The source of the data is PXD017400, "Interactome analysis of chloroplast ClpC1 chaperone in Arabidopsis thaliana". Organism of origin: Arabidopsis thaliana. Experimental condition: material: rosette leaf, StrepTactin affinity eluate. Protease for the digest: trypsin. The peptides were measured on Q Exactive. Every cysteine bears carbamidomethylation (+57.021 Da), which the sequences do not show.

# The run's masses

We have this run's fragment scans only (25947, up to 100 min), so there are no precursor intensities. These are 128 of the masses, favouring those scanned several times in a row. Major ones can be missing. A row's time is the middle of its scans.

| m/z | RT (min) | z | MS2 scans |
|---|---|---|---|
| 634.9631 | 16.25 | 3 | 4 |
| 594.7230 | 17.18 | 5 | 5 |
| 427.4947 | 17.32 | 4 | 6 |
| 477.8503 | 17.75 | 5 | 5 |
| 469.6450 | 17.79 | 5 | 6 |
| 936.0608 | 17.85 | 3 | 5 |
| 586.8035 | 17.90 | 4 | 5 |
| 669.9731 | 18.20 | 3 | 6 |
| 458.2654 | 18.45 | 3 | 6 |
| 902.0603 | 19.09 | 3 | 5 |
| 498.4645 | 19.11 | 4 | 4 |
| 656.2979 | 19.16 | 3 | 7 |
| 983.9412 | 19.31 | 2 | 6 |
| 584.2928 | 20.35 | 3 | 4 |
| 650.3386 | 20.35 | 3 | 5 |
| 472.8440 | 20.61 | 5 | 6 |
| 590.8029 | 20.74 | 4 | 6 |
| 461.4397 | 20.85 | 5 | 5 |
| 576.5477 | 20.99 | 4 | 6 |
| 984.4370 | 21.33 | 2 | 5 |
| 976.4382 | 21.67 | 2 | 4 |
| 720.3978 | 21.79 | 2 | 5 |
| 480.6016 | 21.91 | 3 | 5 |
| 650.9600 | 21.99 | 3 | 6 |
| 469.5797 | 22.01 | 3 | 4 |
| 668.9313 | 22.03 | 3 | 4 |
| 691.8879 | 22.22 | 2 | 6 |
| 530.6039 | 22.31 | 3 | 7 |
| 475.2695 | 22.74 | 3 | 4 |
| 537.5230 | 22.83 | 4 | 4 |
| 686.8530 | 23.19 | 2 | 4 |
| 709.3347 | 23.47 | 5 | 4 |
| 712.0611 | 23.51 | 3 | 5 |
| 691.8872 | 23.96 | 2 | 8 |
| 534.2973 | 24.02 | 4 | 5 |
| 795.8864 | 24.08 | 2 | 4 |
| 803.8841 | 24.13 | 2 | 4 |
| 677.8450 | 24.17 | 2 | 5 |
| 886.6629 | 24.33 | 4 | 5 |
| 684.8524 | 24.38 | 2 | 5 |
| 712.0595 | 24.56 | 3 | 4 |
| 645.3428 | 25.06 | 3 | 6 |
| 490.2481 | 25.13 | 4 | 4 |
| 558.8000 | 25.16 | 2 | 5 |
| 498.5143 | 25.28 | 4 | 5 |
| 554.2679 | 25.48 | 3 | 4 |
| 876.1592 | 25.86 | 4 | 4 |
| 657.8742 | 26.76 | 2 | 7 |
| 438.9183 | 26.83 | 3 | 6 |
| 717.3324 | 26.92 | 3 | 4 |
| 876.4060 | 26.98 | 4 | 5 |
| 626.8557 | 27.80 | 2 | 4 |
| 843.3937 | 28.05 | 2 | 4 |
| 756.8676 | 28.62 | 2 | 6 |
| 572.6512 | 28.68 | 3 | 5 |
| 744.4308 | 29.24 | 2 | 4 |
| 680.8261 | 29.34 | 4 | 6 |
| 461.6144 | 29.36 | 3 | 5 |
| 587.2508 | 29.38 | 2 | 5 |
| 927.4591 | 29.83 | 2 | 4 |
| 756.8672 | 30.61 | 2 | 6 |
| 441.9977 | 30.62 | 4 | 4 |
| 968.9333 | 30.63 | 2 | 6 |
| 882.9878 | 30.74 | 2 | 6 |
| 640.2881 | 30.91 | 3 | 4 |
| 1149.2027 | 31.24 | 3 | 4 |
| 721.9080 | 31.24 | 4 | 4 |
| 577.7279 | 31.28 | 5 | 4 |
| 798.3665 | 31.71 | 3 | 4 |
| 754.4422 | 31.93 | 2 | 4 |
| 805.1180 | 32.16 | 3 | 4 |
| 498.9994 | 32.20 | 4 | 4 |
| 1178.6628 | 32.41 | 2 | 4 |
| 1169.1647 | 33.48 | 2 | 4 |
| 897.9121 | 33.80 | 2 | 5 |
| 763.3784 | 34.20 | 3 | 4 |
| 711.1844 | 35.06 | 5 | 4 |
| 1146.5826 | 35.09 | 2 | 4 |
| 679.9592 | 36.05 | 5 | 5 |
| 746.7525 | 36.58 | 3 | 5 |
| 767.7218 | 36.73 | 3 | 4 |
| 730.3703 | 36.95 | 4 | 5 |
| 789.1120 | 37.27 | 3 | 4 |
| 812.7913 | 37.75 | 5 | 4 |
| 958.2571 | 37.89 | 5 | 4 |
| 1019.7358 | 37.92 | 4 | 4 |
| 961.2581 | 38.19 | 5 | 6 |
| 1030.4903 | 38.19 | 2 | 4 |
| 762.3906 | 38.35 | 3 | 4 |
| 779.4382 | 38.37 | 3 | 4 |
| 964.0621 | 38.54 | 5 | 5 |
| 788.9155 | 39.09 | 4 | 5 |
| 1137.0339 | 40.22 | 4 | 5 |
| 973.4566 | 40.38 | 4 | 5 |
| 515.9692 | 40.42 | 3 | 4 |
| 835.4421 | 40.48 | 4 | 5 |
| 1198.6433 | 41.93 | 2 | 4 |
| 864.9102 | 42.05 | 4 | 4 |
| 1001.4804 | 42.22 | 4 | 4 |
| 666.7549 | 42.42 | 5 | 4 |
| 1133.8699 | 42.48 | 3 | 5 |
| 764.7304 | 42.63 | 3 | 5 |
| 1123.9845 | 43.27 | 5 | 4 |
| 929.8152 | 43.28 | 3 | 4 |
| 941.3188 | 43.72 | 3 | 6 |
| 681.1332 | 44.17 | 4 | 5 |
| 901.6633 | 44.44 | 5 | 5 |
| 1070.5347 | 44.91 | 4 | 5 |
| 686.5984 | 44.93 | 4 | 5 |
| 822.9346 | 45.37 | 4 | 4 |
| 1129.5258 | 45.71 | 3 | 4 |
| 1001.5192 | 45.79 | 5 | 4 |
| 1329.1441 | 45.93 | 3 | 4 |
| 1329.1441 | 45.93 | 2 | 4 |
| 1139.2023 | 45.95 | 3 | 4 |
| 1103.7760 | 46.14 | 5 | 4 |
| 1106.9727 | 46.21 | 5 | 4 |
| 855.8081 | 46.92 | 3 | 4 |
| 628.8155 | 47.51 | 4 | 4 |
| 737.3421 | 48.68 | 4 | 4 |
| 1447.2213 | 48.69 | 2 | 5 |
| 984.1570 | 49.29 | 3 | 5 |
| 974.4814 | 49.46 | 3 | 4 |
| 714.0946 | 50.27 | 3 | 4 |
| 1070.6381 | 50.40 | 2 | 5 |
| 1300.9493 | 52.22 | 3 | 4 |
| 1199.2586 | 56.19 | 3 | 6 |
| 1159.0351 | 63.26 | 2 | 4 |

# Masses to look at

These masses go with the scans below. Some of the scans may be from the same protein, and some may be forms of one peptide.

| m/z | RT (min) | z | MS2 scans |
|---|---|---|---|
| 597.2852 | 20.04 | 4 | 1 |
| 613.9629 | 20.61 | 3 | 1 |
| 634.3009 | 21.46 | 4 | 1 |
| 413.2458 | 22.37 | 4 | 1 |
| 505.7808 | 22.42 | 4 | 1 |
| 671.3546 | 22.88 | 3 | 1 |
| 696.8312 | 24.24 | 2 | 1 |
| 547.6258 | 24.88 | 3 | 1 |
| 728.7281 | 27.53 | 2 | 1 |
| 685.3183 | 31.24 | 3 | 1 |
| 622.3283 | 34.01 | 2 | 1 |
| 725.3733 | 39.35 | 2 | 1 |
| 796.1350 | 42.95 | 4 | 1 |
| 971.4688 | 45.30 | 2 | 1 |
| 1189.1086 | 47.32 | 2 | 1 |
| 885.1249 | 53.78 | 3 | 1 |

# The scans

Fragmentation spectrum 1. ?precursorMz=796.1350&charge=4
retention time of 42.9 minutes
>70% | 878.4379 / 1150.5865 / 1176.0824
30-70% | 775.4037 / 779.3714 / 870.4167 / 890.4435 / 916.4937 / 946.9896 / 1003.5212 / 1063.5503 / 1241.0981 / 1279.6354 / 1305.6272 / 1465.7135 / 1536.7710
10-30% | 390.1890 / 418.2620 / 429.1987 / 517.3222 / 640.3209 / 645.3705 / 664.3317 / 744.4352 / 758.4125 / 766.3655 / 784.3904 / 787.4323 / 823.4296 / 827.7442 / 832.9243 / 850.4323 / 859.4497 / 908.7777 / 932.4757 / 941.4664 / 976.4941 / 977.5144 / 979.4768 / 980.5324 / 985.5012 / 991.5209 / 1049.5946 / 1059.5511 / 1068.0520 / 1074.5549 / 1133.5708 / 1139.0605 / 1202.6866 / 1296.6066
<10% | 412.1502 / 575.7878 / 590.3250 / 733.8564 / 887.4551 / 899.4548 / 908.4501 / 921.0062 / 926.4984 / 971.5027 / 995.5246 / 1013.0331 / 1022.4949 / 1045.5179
Top hit: TQETLEEGCQLIDKAWESFGDVQVKDR
Reliability: confident
Protein: Succinate dehydrogenase [ubiquinone] flavoprotein subunit 1, mitochondrial (SDH1-1, O82663)
Ions assigned: 1150.59: y10 | 1176.08: y20 2+ | 916.49: y8 | 1279.64: y11 | 946.99: y16 2+ | 870.42: y22 3+ | 1003.52: y17 2+ | 1465.71: y12 | 1063.55: y9 | 1536.77: y13 | 890.44: y15 2+ | 744.44: y6 | 784.39: y20 3+ | 645.37: y5 | 859.45: y7 | 832.92: y14 2+ | 640.32: y11 2+ | 1139.06: y19-NH3 2+ | 1296.61: y22-NH3 2+ | 1133.57: y10-NH3 | 429.20: internal LEEG | 899.45: y8-NH3 | 575.79: y10 2+

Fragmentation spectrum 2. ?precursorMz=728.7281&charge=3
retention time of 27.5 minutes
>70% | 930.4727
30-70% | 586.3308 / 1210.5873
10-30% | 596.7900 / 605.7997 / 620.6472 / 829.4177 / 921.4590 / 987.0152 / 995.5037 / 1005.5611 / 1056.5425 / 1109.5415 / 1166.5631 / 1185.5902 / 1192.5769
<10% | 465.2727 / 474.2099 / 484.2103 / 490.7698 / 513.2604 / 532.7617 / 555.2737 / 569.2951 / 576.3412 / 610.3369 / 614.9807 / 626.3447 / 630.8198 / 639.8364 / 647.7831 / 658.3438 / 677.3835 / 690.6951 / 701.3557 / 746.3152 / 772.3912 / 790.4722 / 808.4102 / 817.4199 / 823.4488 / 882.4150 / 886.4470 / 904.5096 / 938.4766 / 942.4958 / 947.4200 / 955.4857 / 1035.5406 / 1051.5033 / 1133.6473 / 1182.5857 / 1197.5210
Top hit: LPLPEEQNEKTNLTSLSAAK via the M+1 peak
Reliability: confident
Protein: Regulator of Vps4 activity in the MVB pathway protein (ISTL1, F4HUX0)
Ions assigned: 930.47: y17 2+ | 987.02: y18 2+ | 620.65: y17 3+ | 921.46: b8 | 1005.56: y10 | 817.42: y15 2+ | 1035.54: y19 2+ | 1133.65: y11 | 677.38: y7 | 904.51: y9 | 808.41: y15-H2O 2+ | 576.34: y6 | 790.47: y8 | 690.70: y19 3+ | 658.34: y18 3+

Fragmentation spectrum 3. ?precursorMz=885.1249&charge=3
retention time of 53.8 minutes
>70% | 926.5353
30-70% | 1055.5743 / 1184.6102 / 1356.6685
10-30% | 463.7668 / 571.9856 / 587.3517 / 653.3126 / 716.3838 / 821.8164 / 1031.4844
Top hit: LAGSNEGIGSLIEDLEEPLEAVELR
Reliability: probable
Protein: phosphoglucomutase (alpha-D-glucose-1,6-bisphosphate-dependent) (At1g70820, Q9SSL0)
Ions assigned: 926.54: y8 | 1055.57: y9 | 1356.67: b14 | 1184.61: y10 | 716.38: y6 | 587.35: y5 | 463.77: y8 2+

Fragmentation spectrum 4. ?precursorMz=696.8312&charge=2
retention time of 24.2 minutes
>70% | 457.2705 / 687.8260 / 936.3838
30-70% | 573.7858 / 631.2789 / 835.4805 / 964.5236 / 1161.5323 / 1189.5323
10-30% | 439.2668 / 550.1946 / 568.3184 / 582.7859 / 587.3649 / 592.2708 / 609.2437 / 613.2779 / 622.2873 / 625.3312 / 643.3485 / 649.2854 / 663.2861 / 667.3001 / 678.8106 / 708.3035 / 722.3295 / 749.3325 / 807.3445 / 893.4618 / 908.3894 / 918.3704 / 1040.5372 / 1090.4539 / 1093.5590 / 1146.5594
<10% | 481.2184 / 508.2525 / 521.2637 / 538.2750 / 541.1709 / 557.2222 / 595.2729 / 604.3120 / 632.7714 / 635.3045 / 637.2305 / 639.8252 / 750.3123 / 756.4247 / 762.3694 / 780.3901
Top hit: unidentified

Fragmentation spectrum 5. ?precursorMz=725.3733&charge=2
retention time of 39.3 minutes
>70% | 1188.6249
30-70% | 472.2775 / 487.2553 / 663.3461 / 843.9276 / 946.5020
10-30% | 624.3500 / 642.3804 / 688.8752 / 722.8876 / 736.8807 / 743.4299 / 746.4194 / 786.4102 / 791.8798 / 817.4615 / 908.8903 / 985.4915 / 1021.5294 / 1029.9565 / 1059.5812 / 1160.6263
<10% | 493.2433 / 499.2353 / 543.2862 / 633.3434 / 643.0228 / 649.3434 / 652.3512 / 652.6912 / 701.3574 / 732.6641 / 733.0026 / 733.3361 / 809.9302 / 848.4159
Top hit: unidentified

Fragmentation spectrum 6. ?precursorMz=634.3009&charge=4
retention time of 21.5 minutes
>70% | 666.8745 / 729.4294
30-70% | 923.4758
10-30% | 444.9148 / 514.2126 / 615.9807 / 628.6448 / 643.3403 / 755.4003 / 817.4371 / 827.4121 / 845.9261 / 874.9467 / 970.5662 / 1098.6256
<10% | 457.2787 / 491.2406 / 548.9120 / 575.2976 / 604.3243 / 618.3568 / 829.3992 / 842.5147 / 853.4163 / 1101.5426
Top hit: ADDGTDNPDVSDPHQQIPSEIKR
Reliability: probable
Protein: DNA replication licensing factor MCM7 (MCM7, A0A178V048)
Ions assigned: 666.87: y11 2+ | 729.43: y6 | 923.48: y16 2+ | 1098.63: y9 | 444.91: y11 3+ | 615.98: y16 3+ | 817.44: y14 2+ | 874.95: y15 2+ | 514.21: internal PDVSD | 970.57: y8 | 618.36: y10 2+ | 604.32: internal PHQQI | 842.51: y7

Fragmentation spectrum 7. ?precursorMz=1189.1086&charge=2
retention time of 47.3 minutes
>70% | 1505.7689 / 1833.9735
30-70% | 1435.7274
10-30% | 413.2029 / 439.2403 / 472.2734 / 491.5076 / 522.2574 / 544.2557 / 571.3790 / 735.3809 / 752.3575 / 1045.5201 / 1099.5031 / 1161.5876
Top hit: NVAAGMTGGLAYLLDEDDTLLPK
Reliability: possible
Protein: Ferredoxin-dependent glutamate synthase 1, chloroplastic/mitochondrial (GLU1, Q9ZNZ7), if the peptide is right
Ions assigned: 1833.97: y17 | 1505.77: y13 | 1045.52: y9 | 544.26: b6 | 571.38: y5

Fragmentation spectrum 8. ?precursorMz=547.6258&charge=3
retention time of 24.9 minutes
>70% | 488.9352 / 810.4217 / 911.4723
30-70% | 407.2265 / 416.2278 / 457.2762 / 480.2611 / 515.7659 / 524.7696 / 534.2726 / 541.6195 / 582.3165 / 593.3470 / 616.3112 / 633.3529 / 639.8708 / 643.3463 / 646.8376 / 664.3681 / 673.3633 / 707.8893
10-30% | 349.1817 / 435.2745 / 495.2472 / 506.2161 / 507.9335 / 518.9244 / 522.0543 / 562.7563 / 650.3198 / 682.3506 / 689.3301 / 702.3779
Top hit: TGHALLHTLYGQAMK
Reliability: confident
Protein: Succinate dehydrogenase [ubiquinone] flavoprotein subunit 1, mitochondrial (SDH1-1, O82663) (or a close relative)
Ions assigned: 911.47: y8 | 810.42: y7 | 541.62: precursor-H2O 3+ | 673.36: y12 2+ | 416.23: b8 2+ | 534.27: y5 | 664.37: y12-H2O 2+ | 593.35: b6 | 515.77: y9-H2O 2+ | 646.84: b12 2+ | 407.23: b8-H2O 2+ | 480.26: b5 | 524.77: y9 2+ | 682.35: b13 2+ | 435.27: internal HALL

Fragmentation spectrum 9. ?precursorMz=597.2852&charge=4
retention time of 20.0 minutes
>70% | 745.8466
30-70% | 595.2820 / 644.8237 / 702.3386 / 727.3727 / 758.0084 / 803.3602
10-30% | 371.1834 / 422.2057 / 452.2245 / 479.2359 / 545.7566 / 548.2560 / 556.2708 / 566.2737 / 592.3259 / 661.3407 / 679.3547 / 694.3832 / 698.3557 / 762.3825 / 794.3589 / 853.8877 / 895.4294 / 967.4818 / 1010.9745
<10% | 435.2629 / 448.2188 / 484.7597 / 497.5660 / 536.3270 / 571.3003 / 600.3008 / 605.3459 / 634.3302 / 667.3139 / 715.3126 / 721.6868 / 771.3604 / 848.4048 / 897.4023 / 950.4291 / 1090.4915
Top hit: IGGHGGLSTDSDVVHRESESMSK via the M+1 peak
Reliability: confident
Protein: Endoplasmin homolog (HSP90-7, Q9STX5)
Ions assigned: 745.85: y13 2+ | 803.36: y14 2+ | 644.82: y11 2+ | 595.28: y10 2+ | 758.01: y22 3+ | 702.34: y12 2+ | 592.33: b7 | 1010.97: b20 2+ | 853.89: y15 2+ | 479.24: b6 | 661.34: b8-H2O | 452.22: y4 | 895.43: b10 | 545.76: y9 2+ | 679.35: b8 | 762.38: b9-H2O | 794.36: y14-H2O 2+ | 1090.49: y9 | 448.22: b10 2+ | 497.57: y13 3+ | 897.40: y16 2+

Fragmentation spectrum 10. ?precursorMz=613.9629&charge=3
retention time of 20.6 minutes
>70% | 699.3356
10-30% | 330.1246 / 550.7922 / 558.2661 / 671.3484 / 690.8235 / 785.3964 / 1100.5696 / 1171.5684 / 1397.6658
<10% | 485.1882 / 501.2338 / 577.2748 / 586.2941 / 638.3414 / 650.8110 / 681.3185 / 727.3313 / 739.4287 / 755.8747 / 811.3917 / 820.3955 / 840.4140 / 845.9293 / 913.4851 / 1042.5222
Top hit: AEEIPEEEKNIGPNDR
Reliability: confident
Protein: Ubiquitin C-terminal hydrolase 12 (UBP12, Q9FPT1) (or a close relative)
Ions assigned: 699.34: y12 2+ | 558.27: y5 | 330.12: b3 | 785.40: y7 | 690.82: y12-NH3 2+ | 1397.67: y12 | 1171.57: y10 | 671.35: y6 | 1042.52: y9 | 755.87: y13 2+ | 913.49: y8 | 501.23: y4 | 586.29: y10 2+ | 650.81: y11 2+ | 820.40: y14 2+ | 485.19: internal PEEE | 811.39: y14-H2O 2+ | 577.27: y10-H2O 2+

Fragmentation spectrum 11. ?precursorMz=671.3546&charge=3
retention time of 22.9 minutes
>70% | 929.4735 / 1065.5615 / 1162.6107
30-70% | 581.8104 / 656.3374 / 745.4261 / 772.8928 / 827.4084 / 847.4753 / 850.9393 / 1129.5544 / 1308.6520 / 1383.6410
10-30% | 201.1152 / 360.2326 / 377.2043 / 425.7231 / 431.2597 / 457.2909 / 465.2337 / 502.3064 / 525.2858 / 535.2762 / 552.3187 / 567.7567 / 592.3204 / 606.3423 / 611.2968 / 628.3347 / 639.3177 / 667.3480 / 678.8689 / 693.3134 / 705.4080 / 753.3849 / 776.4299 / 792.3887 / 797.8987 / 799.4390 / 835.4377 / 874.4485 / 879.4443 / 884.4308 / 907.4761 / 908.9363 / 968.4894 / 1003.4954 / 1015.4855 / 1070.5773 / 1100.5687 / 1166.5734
Top hit: VENKANPPPPTTVDYITR
Reliability: probable
Protein: Protein transport protein SEC24 B (SEC24B, Q9M291)
Ions assigned: 1162.61: y10 | 1065.56: y9 | 929.47: b9-H2O | 656.34: b6 | 581.81: y10 2+ | 377.20: b7 2+ | 968.49: y8 | 667.35: y5 | 753.38: b7 | 639.32: b6-NH3 | 552.32: y4 | 678.87: y12 2+ | 835.44: y15 2+ | 425.72: b8 2+

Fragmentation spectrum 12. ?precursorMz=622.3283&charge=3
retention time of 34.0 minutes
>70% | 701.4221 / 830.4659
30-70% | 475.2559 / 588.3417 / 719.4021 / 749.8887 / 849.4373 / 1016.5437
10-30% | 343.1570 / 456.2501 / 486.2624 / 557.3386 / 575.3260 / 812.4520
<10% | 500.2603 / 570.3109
Top hit: VKETVYEWELLNDVK
Reliability: probable
Protein: Endoplasmin homolog (HSP90-7, Q9STX5)
Ions assigned: 701.42: y6 | 830.47: y7 | 588.34: y5 | 1016.54: y8 | 849.44: b7 | 475.26: y4 | 557.34: b5 | 812.45: y7-H2O | 456.25: internal LLND | 500.26: y8-NH3 2+

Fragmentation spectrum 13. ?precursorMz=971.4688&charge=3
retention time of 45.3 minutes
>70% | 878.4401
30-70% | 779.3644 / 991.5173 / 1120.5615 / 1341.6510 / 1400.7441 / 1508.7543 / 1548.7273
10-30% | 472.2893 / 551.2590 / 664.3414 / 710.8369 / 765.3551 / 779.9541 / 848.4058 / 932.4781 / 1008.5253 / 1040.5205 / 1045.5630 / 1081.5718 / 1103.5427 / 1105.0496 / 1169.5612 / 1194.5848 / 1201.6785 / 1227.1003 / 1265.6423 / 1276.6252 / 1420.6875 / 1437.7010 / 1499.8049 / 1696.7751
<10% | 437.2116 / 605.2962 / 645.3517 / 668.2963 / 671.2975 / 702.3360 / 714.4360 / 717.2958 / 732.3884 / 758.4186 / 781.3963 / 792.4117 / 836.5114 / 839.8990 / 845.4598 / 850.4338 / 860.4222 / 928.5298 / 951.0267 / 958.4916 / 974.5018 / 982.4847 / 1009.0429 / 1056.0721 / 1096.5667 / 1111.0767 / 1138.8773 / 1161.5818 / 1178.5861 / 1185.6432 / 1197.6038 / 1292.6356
Top hit: TQETLEEGCQLIDKAWESFGDVQVK via the M+2 peak
Reliability: probable
Protein: Succinate dehydrogenase [ubiquinone] flavoprotein subunit 1, mitochondrial (SDH1-1, O82663)
Ions assigned: 1508.75: y13 | 1276.63: y22 2+ | 1169.56: y20 2+ | 1265.64: y11 | 1194.58: y10 | 1040.52: y18 2+ | 1105.05: y19 2+ | 645.35: y6 | 702.34: b6

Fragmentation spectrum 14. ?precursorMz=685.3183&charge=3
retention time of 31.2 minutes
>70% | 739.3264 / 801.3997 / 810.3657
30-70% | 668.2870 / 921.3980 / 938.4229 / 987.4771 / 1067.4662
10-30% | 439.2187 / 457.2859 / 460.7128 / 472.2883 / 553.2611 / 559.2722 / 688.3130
Top hit: TKEAEELWEQAADNYEK
Reliability: confident
Protein: Protein HLB1 (HLB1, Q9FHY8)
Ions assigned: 810.37: y7 | 739.33: y6 | 801.40: b7 | 921.40: y8-NH3 | 1067.47: y9 | 987.48: b8 | 938.42: y8 | 668.29: y5 | 688.31: b6 | 553.26: y4 | 460.71: y8-H2O 2+ | 439.22: y3 | 559.27: b5

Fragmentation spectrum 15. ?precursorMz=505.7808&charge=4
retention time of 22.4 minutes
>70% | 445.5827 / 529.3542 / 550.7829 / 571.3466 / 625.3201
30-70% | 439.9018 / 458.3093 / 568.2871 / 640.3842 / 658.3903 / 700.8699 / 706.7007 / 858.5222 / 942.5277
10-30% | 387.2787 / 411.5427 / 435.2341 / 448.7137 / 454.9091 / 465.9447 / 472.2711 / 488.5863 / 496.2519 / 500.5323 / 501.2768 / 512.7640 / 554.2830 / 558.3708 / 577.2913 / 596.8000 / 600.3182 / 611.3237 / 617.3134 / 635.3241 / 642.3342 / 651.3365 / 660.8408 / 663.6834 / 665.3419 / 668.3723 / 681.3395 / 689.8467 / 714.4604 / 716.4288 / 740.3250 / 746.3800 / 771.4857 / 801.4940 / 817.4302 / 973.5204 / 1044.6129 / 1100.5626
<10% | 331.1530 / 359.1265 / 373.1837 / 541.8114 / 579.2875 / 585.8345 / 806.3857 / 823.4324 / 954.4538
Top hit: (-17.03)-QRVEEDRKPQIEAAIVR
Reliability: confident
Protein: Cullin-3A (CUL3A, Q9ZVH4) (or a close relative)
Ions assigned: 625.32: b10 2+ | 529.35: y5 | 658.39: y6 | 458.31: y4 | 640.38: y6-H2O | 387.28: y3 | 448.71: b7 2+ | 746.38: b12 2+ | 771.49: y7 | 501.28: precursor-H2O 4+ | 496.25: b4 | 512.76: b8 2+ | 817.43: b14 2+ | 740.33: b6 | 465.94: y12 3+ | 454.91: b11 3+

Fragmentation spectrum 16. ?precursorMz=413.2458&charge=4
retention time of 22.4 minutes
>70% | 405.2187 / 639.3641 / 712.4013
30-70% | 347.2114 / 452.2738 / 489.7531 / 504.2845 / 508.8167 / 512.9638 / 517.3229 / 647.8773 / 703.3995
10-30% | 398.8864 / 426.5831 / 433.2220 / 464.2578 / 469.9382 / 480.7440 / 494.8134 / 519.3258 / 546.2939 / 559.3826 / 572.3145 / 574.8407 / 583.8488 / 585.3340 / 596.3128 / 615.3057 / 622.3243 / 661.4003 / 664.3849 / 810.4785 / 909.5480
Top hit: ILEQEKVHNLVTVK
Reliability: confident
Protein: Vacuolar protein-sorting-associated protein 33 homolog (VPS33, Q94KJ7)
Ions assigned: 639.36: y11-NH3 2+ | 712.40: y12 2+ | 512.96: y13 3+ | 703.40: y12-H2O 2+ | 647.88: y11 2+ | 810.48: y7 | 519.33: y9 2+ | 574.84: y10-H2O 2+ | 546.29: b9 2+ | 909.55: y8 | 583.85: y10 2+ | 559.38: y5 | 464.26: internal VHNL

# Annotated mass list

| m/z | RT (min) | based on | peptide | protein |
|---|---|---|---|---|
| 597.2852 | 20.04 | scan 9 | IGGHGGLSTDSDVVHRESESMSK via the M+1 peak | HSP90-7 |
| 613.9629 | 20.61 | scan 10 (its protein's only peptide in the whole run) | AEEIPEEEKNIGPNDR | UBP12 (or a close relative) (rests on one peptide) |
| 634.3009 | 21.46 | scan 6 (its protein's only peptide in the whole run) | ADDGTDNPDVSDPHQQIPSEIKR | MCM7 (rests on one peptide) |
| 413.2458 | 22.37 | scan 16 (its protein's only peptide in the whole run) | ILEQEKVHNLVTVK | VPS33 (rests on one peptide) |
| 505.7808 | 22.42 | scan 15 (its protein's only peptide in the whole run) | (-17.03)-QRVEEDRKPQIEAAIVR | CUL3A (or a close relative) (rests on one peptide) |
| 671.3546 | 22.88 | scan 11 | VENKANPPPPTTVDYITR | SEC24B |
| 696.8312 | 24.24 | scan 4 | unassigned | - |
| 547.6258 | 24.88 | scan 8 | TGHALLHTLYGQAMK | SDH1-1 (or a close relative) |
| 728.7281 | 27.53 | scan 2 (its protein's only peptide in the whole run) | LPLPEEQNEKTNLTSLSAAK via the M+1 peak | ISTL1 (rests on one peptide) |
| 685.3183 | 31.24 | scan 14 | TKEAEELWEQAADNYEK | HLB1 |
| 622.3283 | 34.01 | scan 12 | VKETVYEWELLNDVK | HSP90-7 |
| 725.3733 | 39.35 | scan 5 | unassigned | - |
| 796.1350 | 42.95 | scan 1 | TQETLEEGCQLIDKAWESFGDVQVKDR | SDH1-1 |
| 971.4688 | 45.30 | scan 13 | TQETLEEGCQLIDKAWESFGDVQVK via the M+2 peak | SDH1-1 |
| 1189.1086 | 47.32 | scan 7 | NVAAGMTGGLAYLLDEDDTLLPK (uncertain) | GLU1, if the peptide is right |
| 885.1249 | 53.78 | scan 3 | LAGSNEGIGSLIEDLEEPLEAVELR | phosphoglucomutase (alpha-D-glucose-1,6-bisphosphate-dependent) (Q9SSL0) |

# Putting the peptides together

- Scans 1, 8 and 13: 3 peptides of Succinate dehydrogenase [ubiquinone] flavoprotein subunit 1, mitochondrial (SDH1-1, O82663). These scans cover residues 184-198 and 518-544 of its 634 residues. 1 of the peptides could also come from a close relative.
- Scans 9 and 12: 2 peptides of Endoplasmin homolog (HSP90-7, Q9STX5). These scans cover residues 47-69 and 331-345 of its 823 residues.